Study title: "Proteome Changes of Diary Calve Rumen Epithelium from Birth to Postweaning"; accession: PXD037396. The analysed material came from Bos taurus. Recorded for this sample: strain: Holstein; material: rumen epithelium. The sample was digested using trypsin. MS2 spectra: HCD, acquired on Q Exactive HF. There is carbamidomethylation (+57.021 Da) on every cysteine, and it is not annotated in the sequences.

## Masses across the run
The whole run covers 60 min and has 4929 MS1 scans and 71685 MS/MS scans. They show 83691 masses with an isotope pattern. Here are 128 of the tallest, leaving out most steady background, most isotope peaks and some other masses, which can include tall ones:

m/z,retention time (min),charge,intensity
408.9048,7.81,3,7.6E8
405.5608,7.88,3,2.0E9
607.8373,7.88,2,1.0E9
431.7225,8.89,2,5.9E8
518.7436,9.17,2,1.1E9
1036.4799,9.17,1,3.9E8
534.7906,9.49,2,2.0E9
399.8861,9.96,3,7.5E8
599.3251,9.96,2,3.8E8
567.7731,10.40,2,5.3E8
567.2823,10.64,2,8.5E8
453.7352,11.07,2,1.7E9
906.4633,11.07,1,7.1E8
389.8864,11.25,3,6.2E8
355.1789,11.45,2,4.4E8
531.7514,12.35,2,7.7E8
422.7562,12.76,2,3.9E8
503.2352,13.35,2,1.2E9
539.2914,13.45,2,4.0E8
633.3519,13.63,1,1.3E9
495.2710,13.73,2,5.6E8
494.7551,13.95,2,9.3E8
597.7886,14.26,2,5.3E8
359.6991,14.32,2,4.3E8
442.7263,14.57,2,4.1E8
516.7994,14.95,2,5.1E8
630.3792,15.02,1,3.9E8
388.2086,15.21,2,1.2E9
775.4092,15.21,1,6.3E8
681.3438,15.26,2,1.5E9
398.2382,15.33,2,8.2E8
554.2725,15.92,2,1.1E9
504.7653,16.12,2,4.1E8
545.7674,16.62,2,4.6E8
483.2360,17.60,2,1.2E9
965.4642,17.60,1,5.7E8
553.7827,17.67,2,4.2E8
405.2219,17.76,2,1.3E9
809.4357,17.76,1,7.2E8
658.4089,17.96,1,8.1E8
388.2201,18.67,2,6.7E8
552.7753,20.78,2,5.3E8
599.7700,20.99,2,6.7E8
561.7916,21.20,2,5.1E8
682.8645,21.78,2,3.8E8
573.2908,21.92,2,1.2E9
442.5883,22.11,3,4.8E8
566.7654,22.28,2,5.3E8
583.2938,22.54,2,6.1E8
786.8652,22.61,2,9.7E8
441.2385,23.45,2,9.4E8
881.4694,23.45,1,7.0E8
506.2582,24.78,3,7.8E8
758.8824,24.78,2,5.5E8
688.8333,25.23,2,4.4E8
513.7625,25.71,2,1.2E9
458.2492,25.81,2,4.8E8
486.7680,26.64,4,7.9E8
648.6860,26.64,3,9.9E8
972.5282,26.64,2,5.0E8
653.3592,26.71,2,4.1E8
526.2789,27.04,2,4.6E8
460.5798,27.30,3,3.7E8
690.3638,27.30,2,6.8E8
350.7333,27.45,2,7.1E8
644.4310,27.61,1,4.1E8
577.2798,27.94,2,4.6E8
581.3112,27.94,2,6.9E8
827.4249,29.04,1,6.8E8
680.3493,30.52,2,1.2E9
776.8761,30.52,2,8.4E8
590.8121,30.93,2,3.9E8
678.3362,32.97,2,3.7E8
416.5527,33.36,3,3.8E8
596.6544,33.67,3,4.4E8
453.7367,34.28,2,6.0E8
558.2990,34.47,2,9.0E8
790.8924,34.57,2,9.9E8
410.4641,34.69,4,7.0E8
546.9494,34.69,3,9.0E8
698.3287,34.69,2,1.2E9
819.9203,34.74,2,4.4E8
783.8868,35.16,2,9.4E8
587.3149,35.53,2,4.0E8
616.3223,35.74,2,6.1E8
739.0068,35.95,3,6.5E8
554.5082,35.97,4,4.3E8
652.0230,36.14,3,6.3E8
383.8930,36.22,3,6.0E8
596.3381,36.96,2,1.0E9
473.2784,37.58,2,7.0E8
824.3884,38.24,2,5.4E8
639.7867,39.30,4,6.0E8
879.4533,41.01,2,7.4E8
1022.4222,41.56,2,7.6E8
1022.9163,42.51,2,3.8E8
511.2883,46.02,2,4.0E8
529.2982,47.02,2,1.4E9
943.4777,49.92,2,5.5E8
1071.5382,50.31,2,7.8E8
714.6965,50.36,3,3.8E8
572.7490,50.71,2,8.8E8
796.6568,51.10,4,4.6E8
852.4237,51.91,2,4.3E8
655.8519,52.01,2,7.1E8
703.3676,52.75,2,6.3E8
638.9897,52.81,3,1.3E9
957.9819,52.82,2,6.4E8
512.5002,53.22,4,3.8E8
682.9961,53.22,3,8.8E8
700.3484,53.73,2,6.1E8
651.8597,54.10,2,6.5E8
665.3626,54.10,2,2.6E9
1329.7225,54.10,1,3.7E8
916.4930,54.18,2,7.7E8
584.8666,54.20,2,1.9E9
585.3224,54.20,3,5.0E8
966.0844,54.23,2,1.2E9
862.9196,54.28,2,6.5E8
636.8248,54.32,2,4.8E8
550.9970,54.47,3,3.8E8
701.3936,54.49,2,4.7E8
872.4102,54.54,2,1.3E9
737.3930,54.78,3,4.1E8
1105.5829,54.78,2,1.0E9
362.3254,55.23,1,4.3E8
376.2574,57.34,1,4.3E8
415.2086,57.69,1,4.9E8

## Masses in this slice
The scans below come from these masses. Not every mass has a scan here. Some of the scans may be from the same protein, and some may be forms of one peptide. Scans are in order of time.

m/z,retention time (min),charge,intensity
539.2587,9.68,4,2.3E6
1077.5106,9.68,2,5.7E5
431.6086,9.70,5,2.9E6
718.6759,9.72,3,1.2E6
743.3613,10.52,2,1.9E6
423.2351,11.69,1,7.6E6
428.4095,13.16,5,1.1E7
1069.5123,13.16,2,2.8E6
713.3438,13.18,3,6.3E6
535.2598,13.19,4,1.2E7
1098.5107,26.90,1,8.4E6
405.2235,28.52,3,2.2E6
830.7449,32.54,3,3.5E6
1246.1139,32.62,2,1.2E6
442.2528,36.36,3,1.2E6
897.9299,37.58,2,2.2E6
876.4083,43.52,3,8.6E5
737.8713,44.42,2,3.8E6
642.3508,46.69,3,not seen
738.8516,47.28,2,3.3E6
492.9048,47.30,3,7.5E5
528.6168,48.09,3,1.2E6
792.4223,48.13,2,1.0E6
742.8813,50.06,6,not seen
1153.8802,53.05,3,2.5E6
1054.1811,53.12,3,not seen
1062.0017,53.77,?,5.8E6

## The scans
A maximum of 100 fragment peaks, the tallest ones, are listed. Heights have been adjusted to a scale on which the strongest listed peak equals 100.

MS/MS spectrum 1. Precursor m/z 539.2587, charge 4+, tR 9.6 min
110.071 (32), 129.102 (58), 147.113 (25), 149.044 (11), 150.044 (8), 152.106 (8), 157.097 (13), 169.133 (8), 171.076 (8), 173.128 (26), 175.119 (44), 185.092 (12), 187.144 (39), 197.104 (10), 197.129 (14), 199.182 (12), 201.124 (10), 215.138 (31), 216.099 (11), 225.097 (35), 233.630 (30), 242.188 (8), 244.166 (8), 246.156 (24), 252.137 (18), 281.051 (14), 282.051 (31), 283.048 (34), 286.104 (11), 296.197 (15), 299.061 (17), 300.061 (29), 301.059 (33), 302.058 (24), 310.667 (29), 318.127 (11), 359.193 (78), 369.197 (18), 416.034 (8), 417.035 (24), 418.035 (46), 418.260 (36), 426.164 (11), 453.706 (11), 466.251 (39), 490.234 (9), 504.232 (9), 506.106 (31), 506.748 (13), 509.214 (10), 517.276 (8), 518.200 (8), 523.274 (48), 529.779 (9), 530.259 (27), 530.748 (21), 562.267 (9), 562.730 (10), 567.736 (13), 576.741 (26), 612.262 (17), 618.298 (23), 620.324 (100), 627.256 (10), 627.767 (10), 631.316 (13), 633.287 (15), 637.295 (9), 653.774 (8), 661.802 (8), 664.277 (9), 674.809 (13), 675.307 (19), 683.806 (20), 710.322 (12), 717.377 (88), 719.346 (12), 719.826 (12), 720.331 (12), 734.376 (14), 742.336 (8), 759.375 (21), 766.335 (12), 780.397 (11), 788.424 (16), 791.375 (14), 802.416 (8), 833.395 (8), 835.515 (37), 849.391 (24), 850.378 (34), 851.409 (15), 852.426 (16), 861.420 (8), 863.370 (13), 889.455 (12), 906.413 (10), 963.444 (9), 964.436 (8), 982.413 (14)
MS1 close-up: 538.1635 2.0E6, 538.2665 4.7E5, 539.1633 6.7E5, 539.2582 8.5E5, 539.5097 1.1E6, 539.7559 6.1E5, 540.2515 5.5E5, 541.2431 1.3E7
What each peak is:
175.119,y1
369.197,y3
466.251,y4
233.630,y4^2
523.274,y5
620.324,y6
310.667,y6^2
717.377,y7
359.193,y7^2
788.424,y8
889.455,y9
215.138,b2
633.287,b11^2
683.806,b12^2
562.267,y11-NH3^2
197.129,b2-H2O
296.197,b3-H2O
674.809,b12-H2O^2
710.322,b13-H2O^2
187.144,a2
110.071,immonium H
675.307,b12-H2O^2 isotope
ID: LTVASHEEM(ox)HNTAPPGPGHR, fairly confident

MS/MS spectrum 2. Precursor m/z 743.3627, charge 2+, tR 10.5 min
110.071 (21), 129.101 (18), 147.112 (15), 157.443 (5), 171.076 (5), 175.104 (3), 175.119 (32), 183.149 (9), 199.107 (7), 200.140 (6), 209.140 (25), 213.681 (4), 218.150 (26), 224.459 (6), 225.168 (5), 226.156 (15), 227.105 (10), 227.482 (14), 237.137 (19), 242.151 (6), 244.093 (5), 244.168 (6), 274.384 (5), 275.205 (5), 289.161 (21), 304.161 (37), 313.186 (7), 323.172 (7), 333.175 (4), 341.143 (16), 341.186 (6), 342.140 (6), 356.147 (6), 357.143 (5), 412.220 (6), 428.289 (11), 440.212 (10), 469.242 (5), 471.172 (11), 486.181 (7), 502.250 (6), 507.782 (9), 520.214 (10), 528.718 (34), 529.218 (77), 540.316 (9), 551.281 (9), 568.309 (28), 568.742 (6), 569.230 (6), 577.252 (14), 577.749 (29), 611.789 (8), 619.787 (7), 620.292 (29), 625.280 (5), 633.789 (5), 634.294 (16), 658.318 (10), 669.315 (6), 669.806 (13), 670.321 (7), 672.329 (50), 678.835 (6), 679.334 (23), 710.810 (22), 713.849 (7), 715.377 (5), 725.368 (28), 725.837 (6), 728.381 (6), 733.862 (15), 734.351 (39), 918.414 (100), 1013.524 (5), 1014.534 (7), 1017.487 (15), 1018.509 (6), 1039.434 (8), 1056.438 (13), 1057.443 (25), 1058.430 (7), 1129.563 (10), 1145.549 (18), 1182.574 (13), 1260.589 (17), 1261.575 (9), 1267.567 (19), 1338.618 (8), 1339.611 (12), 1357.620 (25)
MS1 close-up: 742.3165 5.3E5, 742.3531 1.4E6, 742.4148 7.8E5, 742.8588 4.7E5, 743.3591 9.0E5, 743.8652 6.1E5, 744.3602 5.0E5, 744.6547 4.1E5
What each peak is:
175.119,y1
304.161,y2
918.414,y8
1017.487,y9
1145.549,y10
1260.589,y11
1357.620,y12
226.156,b2
341.186,b3
469.242,b4
568.309,b5
1182.574,b11
1339.611,y12-H2O
670.321,y12-H2O^2
323.172,b3-H2O
551.281,b5-NH3
313.186,a3
540.316,a5
734.351,parent-H2O^2
440.212,int. PDQV
ID: KPDQVPVSSEDER, confident

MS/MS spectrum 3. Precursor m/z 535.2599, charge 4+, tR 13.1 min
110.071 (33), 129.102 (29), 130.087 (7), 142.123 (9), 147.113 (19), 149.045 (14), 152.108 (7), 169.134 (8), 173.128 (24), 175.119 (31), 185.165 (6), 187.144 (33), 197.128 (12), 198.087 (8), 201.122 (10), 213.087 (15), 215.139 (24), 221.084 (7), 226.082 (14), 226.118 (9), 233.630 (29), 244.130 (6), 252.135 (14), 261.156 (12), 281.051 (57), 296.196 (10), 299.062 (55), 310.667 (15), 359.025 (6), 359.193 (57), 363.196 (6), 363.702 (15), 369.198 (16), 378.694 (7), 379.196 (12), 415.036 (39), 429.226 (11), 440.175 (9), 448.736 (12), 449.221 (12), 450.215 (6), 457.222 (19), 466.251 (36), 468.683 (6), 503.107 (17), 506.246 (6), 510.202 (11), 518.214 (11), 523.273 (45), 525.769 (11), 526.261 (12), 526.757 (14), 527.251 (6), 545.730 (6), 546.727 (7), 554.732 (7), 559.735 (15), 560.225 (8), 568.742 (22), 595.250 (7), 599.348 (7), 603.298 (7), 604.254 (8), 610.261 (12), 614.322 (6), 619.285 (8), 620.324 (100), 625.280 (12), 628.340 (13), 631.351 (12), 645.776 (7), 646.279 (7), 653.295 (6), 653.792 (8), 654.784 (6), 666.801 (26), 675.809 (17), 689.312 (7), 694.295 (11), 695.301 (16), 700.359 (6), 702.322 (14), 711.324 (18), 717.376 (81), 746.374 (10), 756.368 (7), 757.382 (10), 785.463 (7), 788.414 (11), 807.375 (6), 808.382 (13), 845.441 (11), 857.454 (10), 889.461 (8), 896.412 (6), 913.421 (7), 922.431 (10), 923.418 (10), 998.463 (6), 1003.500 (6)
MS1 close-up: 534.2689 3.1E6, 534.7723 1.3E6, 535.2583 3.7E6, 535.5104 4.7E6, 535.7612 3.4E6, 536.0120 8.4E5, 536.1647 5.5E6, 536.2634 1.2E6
Compared with scan 1, this peptide measures about 16.00 Da lighter. Recurring here: that scan's y4^2, y5, y6, y6^2, y7, y7^2, y8 and y9. Shifted by that mass, divided by the ion's charge: that scan's b11^2 to 625.280, b12^2 to 675.809.
What each peak is:
175.119,y1
369.198,y3
466.251,y4
233.630,y4^2
523.273,y5
620.324,y6
310.667,y6^2
717.376,y7
359.193,y7^2
788.414,y8
889.461,y9
1003.500,y10
215.139,b2
998.463,b9
625.280,b11^2
675.809,b12^2
711.324,b13^2
808.382,b15^2
449.221,y4-NH3
506.246,y5-NH3
603.298,y6-NH3
700.359,y7-NH3
197.128,b2-H2O
296.196,b3-H2O
666.801,b12-H2O^2
702.322,b13-H2O^2
187.144,a2
173.128,int. TV-CO
201.122,int. TV
252.135,int. PPG
110.071,immonium H
ID: LTVASHEEMHNTAPPGPGHR, confident

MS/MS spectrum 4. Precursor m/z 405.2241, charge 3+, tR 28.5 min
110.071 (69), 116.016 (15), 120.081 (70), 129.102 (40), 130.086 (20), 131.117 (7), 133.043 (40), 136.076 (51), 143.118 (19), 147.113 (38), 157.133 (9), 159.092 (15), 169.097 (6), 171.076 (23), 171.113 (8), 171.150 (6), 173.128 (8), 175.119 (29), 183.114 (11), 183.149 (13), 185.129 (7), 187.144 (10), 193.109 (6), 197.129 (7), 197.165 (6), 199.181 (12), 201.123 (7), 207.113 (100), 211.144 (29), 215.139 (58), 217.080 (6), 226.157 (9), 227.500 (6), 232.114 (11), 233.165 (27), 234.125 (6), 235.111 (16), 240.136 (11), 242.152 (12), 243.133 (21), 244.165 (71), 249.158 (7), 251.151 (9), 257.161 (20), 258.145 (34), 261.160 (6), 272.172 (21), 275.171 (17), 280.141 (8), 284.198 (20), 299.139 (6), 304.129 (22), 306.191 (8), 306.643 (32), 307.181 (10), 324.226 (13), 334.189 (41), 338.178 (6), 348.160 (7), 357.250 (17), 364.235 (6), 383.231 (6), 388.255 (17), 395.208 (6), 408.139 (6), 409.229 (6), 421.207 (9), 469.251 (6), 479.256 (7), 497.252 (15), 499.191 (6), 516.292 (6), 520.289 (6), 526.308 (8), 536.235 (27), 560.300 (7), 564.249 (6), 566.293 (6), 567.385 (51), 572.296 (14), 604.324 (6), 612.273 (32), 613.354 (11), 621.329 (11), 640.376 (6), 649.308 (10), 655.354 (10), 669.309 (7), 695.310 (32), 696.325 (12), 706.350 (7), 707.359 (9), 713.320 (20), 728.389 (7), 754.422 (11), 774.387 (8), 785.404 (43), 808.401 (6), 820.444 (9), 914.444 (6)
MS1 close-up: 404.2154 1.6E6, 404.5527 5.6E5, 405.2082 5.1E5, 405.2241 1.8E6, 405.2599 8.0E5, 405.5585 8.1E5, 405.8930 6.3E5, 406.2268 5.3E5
What each peak is:
147.113,y1
275.171,y2
388.255,y3
197.129,b2
334.189,b3
497.252,b4
612.273,b5
306.643,b5^2
713.320,b6
129.102,y1-H2O
130.086,y1-NH3
257.161,y2-H2O
258.145,y2-NH3
695.310,b6-H2O
348.160,b6-H2O^2
808.401,b7-H2O
306.191,a3
110.071,immonium H
136.076,immonium Y
ID: (+26)-LGHYDTLIQK, leaning

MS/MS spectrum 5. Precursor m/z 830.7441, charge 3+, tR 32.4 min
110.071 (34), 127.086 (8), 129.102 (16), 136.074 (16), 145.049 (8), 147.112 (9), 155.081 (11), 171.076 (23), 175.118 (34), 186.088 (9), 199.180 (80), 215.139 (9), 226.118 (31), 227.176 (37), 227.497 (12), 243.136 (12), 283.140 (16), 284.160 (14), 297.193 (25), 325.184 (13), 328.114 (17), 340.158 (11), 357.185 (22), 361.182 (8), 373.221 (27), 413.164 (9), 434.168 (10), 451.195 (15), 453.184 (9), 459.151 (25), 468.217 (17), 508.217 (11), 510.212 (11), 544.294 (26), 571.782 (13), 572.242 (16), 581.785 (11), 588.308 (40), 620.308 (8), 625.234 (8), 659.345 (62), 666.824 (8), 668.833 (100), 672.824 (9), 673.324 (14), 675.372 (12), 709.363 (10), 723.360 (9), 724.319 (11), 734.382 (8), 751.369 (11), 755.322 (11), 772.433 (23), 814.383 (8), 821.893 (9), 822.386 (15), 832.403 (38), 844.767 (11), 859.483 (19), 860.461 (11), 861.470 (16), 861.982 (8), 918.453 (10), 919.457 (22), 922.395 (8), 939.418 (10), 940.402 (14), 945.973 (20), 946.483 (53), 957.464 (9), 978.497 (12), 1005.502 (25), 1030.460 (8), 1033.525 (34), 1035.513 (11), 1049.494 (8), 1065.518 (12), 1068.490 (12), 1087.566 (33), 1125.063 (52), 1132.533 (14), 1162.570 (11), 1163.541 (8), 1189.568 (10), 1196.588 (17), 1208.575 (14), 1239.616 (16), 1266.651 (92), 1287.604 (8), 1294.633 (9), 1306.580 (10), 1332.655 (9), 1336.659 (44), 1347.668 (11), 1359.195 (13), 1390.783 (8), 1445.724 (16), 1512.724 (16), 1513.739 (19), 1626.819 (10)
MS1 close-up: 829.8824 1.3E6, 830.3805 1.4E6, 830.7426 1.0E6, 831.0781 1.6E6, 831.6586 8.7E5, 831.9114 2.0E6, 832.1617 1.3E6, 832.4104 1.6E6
What each peak is:
175.118,y1
373.221,y3
588.308,y5
659.345,y6
772.433,y7
946.483,y9
1033.525,y10
1196.588,y11
1512.724,y14
1132.533,y21^2
227.176,b2
978.497,b9
1065.518,b10
1294.633,b12
199.180,a2
110.071,immonium H
136.074,immonium Y
1513.739,y14 isotope
ID: LLEGEDAHLSTQYSSSLASQPTR, confident

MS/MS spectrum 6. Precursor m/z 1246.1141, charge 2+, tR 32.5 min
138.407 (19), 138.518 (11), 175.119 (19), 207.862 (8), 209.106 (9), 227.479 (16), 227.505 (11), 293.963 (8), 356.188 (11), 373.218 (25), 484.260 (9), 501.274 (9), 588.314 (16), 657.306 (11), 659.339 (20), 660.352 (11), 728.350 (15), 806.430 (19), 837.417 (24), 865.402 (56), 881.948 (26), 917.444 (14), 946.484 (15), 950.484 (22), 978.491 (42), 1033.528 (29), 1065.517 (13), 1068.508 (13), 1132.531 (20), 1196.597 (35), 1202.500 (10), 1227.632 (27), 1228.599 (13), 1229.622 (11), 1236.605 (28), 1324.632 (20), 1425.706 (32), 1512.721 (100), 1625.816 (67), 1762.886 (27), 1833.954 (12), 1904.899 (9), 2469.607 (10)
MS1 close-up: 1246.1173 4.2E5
What each peak is:
175.119,y1
373.218,y3
501.274,y4
588.314,y5
659.339,y6
946.484,y9
1033.528,y10
1196.597,y11
1324.632,y12
1425.706,y13
1512.721,y14
1625.816,y15
1762.886,y16
881.948,y16^2
917.444,y17^2
1132.531,y21^2
657.306,b6
728.350,b7
865.402,b8
978.491,b9
1065.517,b10
356.188,y3-NH3
484.260,y4-NH3
1236.605,parent-H2O^2
ID: LLEGEDAHLSTQYSSSLASQPTR with an M+1 precursor, confident

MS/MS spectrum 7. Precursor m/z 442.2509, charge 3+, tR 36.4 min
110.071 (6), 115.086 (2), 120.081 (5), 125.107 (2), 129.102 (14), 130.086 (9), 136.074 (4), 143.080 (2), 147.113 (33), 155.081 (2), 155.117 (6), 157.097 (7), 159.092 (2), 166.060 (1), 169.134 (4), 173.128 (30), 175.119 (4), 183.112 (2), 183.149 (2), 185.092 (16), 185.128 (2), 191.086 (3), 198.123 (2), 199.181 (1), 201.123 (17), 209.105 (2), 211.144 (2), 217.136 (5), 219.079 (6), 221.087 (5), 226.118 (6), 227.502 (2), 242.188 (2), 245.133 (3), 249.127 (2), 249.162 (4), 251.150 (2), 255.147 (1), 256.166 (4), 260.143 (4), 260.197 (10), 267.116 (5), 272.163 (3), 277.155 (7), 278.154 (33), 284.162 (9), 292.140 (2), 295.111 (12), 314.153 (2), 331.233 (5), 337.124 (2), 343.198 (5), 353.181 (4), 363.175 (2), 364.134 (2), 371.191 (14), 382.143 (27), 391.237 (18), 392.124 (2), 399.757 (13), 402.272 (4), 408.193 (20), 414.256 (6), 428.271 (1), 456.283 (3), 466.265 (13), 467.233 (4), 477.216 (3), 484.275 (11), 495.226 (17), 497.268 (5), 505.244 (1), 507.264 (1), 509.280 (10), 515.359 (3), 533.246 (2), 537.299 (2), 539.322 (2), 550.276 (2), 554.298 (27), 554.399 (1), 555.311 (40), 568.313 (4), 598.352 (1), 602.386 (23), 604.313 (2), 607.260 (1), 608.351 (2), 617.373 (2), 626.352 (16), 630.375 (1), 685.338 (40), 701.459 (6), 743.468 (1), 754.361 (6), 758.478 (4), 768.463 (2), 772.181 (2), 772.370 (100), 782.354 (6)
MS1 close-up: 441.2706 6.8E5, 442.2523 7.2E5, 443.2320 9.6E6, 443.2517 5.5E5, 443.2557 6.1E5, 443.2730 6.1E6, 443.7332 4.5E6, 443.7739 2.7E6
What each peak is:
147.113,y1
509.280,y5
255.147,y5^2
608.351,y6
245.133,b2
408.193,b3
507.264,b4
604.313,b5
554.298,b10^2
129.102,y1-H2O
130.086,y1-NH3
201.123,y2-NH3
217.136,a2
110.071,immonium H
136.074,immonium Y
ID: MLYVPIVPGHAK, confident
Apparently also in the isolation window: LSMYLMK, charge 2, m/z 443.23; its peaks: y2 278.154, y3 391.237, b4 495.226, y5 685.338, y6 772.370

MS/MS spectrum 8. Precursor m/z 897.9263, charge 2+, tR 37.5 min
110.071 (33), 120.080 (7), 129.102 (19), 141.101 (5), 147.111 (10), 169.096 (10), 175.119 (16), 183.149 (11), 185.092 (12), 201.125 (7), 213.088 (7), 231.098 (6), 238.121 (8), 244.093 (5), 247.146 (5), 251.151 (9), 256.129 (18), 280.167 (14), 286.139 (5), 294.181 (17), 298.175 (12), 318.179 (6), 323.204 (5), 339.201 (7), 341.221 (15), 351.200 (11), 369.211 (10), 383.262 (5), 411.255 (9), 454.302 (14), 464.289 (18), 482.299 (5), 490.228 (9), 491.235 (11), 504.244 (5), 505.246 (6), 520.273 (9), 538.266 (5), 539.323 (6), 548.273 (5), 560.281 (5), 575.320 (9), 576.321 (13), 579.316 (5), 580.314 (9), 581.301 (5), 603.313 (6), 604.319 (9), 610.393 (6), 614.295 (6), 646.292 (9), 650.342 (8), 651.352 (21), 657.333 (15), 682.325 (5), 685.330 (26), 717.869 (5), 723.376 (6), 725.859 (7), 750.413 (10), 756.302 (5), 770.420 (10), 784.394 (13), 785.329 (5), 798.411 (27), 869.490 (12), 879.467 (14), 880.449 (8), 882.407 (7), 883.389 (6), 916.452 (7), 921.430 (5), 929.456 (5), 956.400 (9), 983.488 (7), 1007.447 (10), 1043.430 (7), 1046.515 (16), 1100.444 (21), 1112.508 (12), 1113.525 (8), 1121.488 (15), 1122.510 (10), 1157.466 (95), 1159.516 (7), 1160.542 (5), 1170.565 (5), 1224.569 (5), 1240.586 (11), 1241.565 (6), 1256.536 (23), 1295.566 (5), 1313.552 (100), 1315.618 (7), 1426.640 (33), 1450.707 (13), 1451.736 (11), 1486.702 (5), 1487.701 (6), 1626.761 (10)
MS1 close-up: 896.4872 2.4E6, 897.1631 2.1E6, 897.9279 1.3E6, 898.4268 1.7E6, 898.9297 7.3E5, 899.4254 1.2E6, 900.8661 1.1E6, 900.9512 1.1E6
What each peak is:
175.119,y1
785.329,y7
956.400,y9
1043.430,y10
1100.444,y11
1157.466,y12
1256.536,y13
1313.552,y14
1426.640,y15
1626.761,y17
169.096,b2
256.129,b3
369.211,b4
482.299,b5
539.323,b6
238.121,b3-H2O
351.200,b4-H2O
464.289,b5-H2O
141.101,a2
341.221,a4
454.302,a5
280.167,int. PSL-H2O
298.175,int. PSL
383.262,int. LLGV
ID: APSLLGVGGSGNMSMSSSR, confident

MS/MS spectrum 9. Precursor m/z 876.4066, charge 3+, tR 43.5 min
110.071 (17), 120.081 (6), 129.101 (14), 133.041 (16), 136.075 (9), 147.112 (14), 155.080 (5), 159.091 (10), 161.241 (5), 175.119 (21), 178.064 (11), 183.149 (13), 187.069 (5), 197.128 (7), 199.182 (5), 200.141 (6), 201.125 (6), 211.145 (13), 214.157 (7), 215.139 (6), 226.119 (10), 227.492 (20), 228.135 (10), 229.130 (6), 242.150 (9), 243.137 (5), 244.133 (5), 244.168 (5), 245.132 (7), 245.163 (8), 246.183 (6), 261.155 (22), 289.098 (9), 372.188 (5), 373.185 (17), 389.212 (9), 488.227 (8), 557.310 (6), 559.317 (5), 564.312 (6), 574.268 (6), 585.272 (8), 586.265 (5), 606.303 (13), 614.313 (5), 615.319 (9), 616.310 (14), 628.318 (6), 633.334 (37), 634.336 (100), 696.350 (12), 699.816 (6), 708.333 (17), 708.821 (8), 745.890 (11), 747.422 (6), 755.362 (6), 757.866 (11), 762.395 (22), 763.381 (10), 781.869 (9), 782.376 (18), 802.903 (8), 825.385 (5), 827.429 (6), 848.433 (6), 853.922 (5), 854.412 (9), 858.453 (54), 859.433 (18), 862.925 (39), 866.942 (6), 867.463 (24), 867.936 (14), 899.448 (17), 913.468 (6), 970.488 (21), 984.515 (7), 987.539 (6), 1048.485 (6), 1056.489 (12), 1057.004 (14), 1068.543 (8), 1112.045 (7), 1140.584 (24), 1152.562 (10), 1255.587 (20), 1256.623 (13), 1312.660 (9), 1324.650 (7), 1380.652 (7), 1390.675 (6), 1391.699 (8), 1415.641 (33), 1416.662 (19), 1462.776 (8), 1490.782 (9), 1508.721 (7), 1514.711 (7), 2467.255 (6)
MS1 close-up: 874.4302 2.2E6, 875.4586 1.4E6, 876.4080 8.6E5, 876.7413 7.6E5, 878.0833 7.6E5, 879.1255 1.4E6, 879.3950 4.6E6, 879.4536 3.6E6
What each peak is:
175.119,y1
606.303,y5
762.395,y7
899.448,y8
970.488,y9
1140.584,y11
628.318,y12^2
1415.641,y13
708.333,y13^2
1514.711,y14
757.866,y14^2
862.925,y16^2
913.468,y17^2
1056.489,y21^2
228.135,b3
373.185,y7-NH3^2
699.816,y13-NH3^2
853.922,y16-H2O^2
854.412,y16-NH3^2
200.141,a3
242.150,int. GLA
585.272,int. PLVCN(deam)
110.071,immonium H
159.091,immonium W
ID: GGICQGDGGTPLVCN(deam)GLAHGVASWSR, confident

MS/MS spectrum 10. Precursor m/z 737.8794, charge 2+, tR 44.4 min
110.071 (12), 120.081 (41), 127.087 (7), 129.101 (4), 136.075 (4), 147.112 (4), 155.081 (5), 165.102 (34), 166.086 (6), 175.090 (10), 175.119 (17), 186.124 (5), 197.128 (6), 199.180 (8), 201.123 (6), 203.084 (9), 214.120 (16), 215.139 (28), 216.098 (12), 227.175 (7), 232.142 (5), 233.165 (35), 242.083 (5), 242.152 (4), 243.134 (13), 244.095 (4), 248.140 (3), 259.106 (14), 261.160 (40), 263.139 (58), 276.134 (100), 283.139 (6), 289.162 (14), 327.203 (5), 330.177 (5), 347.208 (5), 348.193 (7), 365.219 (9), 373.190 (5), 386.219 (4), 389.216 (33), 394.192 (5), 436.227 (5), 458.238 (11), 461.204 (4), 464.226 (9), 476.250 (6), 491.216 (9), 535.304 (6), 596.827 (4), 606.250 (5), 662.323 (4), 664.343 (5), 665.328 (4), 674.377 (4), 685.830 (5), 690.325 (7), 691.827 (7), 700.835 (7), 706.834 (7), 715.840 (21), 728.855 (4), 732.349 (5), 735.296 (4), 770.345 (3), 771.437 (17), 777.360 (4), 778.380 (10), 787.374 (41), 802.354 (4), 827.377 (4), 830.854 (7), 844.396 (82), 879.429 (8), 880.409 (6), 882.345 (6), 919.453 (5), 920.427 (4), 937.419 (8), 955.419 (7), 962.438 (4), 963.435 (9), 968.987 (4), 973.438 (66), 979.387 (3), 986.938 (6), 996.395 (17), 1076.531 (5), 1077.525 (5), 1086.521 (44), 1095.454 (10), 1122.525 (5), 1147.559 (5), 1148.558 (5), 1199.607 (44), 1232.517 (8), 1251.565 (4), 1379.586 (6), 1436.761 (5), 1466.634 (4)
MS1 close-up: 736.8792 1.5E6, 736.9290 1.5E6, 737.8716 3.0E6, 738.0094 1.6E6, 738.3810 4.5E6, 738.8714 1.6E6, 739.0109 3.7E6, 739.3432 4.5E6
What each peak is:
175.119,y1
232.142,y2
464.226,y4
690.325,y6
787.374,y7
394.192,y7^2
844.396,y8
973.438,y9
1086.521,y10
1199.607,y11
276.134,b2
389.216,b3
770.345,y7-NH3
827.377,y8-NH3
955.419,y9-H2O
259.106,b2-NH3
248.140,a2
127.087,int. GP-CO
155.081,int. GP
199.180,int. LL-CO
215.139,int. LE-CO
227.175,int. LL
243.134,int. LE
120.081,immonium F
ID: FQLLEGPPETMGR, fairly confident

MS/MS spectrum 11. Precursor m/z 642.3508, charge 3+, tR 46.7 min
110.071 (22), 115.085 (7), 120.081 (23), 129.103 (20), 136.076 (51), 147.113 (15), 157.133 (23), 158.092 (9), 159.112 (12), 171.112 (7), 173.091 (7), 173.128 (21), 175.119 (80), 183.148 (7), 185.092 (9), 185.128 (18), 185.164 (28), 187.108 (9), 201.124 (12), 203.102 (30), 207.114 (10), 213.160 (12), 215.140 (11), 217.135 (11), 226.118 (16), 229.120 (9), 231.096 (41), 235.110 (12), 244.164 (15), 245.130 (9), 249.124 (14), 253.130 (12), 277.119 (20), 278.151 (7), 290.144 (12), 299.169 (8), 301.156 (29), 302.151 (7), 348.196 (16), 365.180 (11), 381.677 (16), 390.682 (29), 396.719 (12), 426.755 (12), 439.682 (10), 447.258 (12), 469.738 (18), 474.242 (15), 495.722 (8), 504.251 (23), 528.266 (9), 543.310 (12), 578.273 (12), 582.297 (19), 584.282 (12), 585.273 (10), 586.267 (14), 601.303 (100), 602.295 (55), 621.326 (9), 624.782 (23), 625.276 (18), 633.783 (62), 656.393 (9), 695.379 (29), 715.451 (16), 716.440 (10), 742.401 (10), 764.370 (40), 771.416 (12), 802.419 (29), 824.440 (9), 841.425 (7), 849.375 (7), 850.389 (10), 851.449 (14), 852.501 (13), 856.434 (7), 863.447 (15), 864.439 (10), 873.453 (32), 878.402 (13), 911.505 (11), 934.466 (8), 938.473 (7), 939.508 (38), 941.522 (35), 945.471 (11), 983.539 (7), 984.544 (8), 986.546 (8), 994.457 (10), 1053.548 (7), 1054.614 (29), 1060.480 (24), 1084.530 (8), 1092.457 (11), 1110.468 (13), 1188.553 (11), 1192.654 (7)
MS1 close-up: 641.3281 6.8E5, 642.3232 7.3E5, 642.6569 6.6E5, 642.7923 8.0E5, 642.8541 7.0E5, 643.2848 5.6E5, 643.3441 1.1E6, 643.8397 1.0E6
What each peak is:
175.119,y1
474.242,y4
602.295,y5
802.419,y7
873.453,y8
986.546,y9
582.297,b5
695.379,b6
348.196,b6^2
396.719,b7^2
939.508,b8
158.092,y1-NH3
585.273,y5-NH3
856.434,y8-NH3
1192.654,b11-H2O
911.505,a8
120.081,immonium F
ID: ARPQELPFLASIQNQGR, confident

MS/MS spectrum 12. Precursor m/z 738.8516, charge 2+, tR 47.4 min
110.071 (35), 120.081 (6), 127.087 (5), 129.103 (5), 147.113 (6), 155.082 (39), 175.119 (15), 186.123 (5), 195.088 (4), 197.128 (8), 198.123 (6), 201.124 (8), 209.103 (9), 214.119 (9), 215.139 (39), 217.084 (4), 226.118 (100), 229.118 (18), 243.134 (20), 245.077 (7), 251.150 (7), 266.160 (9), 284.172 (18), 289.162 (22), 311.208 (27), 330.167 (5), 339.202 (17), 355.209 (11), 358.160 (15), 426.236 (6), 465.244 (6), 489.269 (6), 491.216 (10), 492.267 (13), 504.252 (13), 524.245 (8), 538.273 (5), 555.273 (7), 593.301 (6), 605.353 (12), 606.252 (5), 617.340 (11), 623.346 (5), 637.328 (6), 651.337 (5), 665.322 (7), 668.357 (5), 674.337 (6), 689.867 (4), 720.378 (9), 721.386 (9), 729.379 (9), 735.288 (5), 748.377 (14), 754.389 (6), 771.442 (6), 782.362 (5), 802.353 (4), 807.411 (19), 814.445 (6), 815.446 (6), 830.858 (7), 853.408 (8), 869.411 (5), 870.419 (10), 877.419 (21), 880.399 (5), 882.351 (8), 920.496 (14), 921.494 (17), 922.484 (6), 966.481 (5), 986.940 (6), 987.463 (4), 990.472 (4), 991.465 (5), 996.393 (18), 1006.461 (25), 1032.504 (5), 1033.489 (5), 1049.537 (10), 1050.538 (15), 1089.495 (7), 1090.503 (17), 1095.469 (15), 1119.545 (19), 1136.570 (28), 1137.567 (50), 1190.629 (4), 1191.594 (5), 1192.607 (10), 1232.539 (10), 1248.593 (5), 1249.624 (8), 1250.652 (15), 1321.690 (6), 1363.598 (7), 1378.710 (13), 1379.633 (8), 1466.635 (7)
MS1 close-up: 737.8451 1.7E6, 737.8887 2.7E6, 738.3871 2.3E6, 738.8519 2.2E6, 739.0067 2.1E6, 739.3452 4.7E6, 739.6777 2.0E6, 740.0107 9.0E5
What each peak is:
175.119,y1
289.162,y2
504.252,y4
617.340,y5
748.377,y6
877.419,y7
1006.461,y8
1119.545,y9
1248.593,y10
229.118,b2
358.160,b3
201.124,a2
330.167,a3
ID: IDELEEMLTNNR, confident
Apparently also in the isolation window: EIVNVGHSFHVNFEDSDNR, charge 3, m/z 739.01; its peaks: b2 243.134, y5 606.252, y6 735.288, y9 1095.469, y12 1466.635

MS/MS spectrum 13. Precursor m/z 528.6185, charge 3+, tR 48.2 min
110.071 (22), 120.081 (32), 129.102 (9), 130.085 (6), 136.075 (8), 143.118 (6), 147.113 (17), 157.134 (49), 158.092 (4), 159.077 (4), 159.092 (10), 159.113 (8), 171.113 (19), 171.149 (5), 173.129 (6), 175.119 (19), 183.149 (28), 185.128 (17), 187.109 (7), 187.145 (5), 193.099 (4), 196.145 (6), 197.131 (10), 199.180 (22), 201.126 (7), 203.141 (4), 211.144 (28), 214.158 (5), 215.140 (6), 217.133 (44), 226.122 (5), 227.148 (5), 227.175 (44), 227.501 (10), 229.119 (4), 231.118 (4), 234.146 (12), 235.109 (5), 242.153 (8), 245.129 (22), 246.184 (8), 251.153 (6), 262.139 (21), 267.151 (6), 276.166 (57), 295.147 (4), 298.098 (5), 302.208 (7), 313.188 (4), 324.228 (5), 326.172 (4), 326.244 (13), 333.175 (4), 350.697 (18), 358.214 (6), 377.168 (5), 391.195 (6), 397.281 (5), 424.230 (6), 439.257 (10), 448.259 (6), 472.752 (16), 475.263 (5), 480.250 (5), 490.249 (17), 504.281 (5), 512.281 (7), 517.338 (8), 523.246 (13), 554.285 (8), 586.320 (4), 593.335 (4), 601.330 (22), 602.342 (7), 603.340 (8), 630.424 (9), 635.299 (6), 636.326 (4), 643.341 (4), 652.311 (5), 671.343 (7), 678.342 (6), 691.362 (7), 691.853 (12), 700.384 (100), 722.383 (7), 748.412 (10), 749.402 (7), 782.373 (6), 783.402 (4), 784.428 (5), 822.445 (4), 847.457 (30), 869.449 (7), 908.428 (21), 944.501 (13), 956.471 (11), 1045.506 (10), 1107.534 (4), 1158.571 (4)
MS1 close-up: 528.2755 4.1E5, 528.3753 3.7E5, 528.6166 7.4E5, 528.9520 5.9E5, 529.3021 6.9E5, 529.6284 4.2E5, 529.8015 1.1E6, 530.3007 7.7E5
What each peak is:
175.119,y1
276.166,y2
391.195,y3
504.281,y4
601.330,y5
748.412,y6
908.428,y7
1045.506,y8
523.246,y8^2
1158.571,y9
636.326,y10^2
185.128,b2
313.188,b3
158.092,y1-NH3
691.362,y11-H2O^2
691.853,y11-NH3^2
157.134,a2
326.172,int. PLD
110.071,immonium H
120.081,immonium F
ID: ALQLLHCFPLDTR, confident
Apparently also in the isolation window: LPFPIIDDK, charge 2, m/z 529.30; its peaks: y1 147.113, b2 211.144, y2 262.139, b3 358.214, y3 377.168, y4 490.249, y6 700.384, y7 847.457

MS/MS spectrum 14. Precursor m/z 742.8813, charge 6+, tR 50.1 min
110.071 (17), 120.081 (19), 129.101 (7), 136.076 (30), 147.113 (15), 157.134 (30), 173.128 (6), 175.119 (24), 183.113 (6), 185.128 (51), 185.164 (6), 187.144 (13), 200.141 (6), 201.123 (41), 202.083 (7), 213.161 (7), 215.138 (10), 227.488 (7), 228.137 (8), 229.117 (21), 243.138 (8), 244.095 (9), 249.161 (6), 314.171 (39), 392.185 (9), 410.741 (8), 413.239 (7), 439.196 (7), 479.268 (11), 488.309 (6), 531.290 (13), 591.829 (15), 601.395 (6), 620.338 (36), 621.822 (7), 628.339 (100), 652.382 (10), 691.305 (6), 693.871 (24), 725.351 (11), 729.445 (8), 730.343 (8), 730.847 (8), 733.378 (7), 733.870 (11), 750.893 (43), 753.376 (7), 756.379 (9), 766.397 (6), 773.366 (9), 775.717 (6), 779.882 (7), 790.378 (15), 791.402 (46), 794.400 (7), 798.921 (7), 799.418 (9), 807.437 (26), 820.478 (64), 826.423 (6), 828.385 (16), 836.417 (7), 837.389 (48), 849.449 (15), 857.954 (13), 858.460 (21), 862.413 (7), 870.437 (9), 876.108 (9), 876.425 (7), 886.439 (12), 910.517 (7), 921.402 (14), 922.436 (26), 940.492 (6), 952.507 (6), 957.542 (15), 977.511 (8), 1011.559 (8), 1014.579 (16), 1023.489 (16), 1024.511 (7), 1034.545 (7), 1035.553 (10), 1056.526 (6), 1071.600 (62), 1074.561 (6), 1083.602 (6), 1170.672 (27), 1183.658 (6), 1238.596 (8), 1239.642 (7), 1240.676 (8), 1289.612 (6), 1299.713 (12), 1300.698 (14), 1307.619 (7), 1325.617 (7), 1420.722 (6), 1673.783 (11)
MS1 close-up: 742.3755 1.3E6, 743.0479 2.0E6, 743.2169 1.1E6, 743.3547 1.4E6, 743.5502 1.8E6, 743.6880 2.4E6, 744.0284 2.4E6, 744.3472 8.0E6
What each peak is:
175.119,y1
652.382,y6
820.478,y8
410.741,y8^2
957.542,y9
479.268,y9^2
591.829,y11^2
620.338,y12^2
693.871,y13^2
750.893,y14^2
807.437,y15^2
857.954,y16^2
439.196,b4
753.376,b6
730.343,b12^2
779.882,b13^2
1673.783,b14
837.389,b14^2
775.717,b20^3
798.921,y15-NH3^2
849.449,y16-NH3^2
828.385,b14-H2O^2
110.071,immonium H
120.081,immonium F
730.847,b12^2 isotope
799.418,y15-NH3^2 isotope
858.460,y16^2 isotope
ID: ETAHWKPPPWNDVDPPKDTLVSNLTLNFGPQHPAAHGVLR, fairly confident
Apparently also in the isolation window: ALEVGGDLQLELVK, charge 2, m/z 742.42; its peaks: y1 147.113, b2 185.128, b3 314.171, b4 413.239, y4 488.309, y5 601.395, y9 1014.579, y10 1071.600, y11 1170.672, y12 1299.713

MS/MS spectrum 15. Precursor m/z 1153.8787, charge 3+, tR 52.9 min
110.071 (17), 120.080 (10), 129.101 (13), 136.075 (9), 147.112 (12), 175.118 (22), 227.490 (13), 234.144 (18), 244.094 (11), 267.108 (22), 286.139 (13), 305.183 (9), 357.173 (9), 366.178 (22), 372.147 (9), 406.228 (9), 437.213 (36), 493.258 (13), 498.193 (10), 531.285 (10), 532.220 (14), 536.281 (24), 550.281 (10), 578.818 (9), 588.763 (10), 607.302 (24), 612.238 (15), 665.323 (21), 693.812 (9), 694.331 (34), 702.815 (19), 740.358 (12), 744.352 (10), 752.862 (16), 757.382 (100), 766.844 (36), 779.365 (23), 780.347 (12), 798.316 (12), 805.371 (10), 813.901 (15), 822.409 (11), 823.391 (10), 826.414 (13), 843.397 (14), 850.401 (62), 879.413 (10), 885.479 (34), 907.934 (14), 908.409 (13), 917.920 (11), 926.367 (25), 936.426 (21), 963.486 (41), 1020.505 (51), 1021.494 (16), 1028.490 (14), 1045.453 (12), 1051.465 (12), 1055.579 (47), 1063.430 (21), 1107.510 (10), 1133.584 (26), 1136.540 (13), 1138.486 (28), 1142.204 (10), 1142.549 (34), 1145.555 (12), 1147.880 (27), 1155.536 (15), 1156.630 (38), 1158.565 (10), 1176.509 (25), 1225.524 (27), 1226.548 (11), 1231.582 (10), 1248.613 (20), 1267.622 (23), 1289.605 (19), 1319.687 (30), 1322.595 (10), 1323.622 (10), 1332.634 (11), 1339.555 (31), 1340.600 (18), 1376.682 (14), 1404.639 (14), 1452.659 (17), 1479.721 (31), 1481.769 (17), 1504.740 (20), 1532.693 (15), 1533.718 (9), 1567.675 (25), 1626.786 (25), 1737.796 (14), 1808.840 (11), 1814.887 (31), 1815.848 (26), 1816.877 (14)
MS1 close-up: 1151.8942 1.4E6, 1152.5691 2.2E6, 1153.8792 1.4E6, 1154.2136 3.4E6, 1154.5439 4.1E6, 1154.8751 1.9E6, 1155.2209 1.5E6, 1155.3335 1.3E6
What each peak is:
175.118,y1
531.285,y4
757.382,y6
885.479,y7
1055.579,y9
1156.630,y10
578.818,y10^2
1319.687,y11
1479.721,y12
740.358,y12^2
1626.786,y13
813.901,y13^2
879.413,y14^2
1814.887,y15
907.934,y15^2
1028.490,y17^2
1142.549,y19^2
1267.622,y21^2
498.193,b5
612.238,b6
798.316,b7
926.367,b8
1063.430,b9
532.220,b9^2
1176.509,b10
588.763,b10^2
1289.605,b11
1404.639,b12
702.815,b12^2
1532.693,b13
766.844,b13^2
823.391,b14^2
693.812,b12-H2O^2
843.397,b15-NH3^2
1815.848,b16-H2O
908.409,b16-H2O^2
1147.880,parent-H2O^3
244.094,int. DQ
357.173,int. IDQ
110.071,immonium H
120.080,immonium F
136.075,immonium Y
ID: EGSSHNWQHIIDQIGMFCYTGLKPEQVER, confident

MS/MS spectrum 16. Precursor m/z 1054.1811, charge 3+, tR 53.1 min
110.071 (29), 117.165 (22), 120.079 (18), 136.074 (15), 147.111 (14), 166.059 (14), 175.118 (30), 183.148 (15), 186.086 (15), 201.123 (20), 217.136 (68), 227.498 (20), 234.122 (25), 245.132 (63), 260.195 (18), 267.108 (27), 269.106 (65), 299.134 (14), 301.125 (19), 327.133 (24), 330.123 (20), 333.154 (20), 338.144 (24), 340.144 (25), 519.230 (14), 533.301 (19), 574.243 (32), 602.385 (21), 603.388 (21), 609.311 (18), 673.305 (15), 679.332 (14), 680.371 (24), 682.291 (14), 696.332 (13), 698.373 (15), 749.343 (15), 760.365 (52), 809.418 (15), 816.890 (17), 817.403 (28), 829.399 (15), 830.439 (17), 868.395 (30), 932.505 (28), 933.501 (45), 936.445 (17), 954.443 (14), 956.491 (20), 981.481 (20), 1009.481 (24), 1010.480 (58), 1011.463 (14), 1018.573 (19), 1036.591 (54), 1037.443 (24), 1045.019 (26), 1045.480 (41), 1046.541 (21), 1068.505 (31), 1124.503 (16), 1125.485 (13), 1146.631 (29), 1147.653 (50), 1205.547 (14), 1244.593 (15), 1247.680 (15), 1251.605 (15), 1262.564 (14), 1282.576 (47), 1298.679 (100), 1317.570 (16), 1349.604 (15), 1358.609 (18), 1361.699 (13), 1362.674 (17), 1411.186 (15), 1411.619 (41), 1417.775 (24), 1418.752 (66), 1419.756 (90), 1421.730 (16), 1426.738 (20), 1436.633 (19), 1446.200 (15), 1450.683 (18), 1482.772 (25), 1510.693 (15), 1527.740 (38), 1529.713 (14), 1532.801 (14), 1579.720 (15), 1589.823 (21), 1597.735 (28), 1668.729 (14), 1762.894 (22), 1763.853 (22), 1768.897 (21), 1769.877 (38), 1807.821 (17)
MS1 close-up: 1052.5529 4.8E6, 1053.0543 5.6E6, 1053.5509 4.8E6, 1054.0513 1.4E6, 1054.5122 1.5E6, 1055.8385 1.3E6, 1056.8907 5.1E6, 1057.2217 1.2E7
What each peak is: none made
ID: no confident match

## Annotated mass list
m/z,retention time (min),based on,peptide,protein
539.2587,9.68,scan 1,LTVASHEEM(ox)HNTAPPGPGHR,a variant or close relative of S100A9
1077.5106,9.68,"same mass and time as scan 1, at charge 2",LTVASHEEM(ox)HNTAPPGPGHR,a variant or close relative of S100A9
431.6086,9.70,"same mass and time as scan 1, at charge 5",LTVASHEEM(ox)HNTAPPGPGHR,a variant or close relative of S100A9
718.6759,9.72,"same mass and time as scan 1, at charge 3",LTVASHEEM(ox)HNTAPPGPGHR,a variant or close relative of S100A9
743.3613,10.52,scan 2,KPDQVPVSSEDER,UBA6
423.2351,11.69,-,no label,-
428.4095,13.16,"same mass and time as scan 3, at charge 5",LTVASHEEMHNTAPPGPGHR,a variant or close relative of S100A9
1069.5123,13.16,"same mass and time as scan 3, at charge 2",LTVASHEEMHNTAPPGPGHR,a variant or close relative of S100A9
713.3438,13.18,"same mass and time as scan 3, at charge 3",LTVASHEEMHNTAPPGPGHR,a variant or close relative of S100A9
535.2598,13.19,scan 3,LTVASHEEMHNTAPPGPGHR,a variant or close relative of S100A9
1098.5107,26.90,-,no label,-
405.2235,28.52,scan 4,(+26)-LGHYDTLIQK (uncertain),"S100A9, if the peptide is right"
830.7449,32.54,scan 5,LLEGEDAHLSTQYSSSLASQPTR,KRT42
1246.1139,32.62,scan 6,LLEGEDAHLSTQYSSSLASQPTR with an M+1 precursor,KRT42
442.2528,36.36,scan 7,MLYVPIVPGHAK,UBA6
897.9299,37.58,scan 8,APSLLGVGGSGNMSMSSSR,KRT42
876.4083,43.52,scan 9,GGICQGDGGTPLVCN(deam)GLAHGVASWSR,AZU1
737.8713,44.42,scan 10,FQLLEGPPETMGR,GDI1
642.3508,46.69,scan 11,ARPQELPFLASIQNQGR,AZU1
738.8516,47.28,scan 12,IDELEEMLTNNR,NDUFS2
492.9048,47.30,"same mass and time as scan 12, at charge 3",IDELEEMLTNNR,NDUFS2
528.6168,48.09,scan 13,ALQLLHCFPLDTR,UBA6
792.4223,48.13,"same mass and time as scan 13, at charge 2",ALQLLHCFPLDTR,UBA6
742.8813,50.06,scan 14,ETAHWKPPPWNDVDPPKDTLVSNLTLNFGPQHPAAHGVLR,NDUFS2
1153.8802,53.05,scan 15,EGSSHNWQHIIDQIGMFCYTGLKPEQVER,GOT2
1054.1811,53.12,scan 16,no label,-
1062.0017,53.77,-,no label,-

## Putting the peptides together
- Scans 2, 7 and 13: 3 peptides of Ubiquitin-like modifier-activating enzyme 6 (UBA6, F1ME38). These scans cover residues 706-718, 801-813 and 983-994 of its 1048 residues.
- Scans 5, 6 and 8: 2 peptides of IF rod domain-containing protein (KRT42, A0A3Q1LSG0). These scans cover residues 41-59 and 398-420 of its 453 residues.
- Scans 9 and 11: 2 peptides of Azurocidin (AZU1, A0AAA9RU90). These scans cover residues 239-255 and 399-424 of its 452 residues.
- Scans 12 and 14: 2 peptides of NADH dehydrogenase [ubiquinone] iron-sulfur protein 2, mitochondrial (NDUFS2, P17694). These scans cover residues 57-96 and 255-266 of its 463 residues.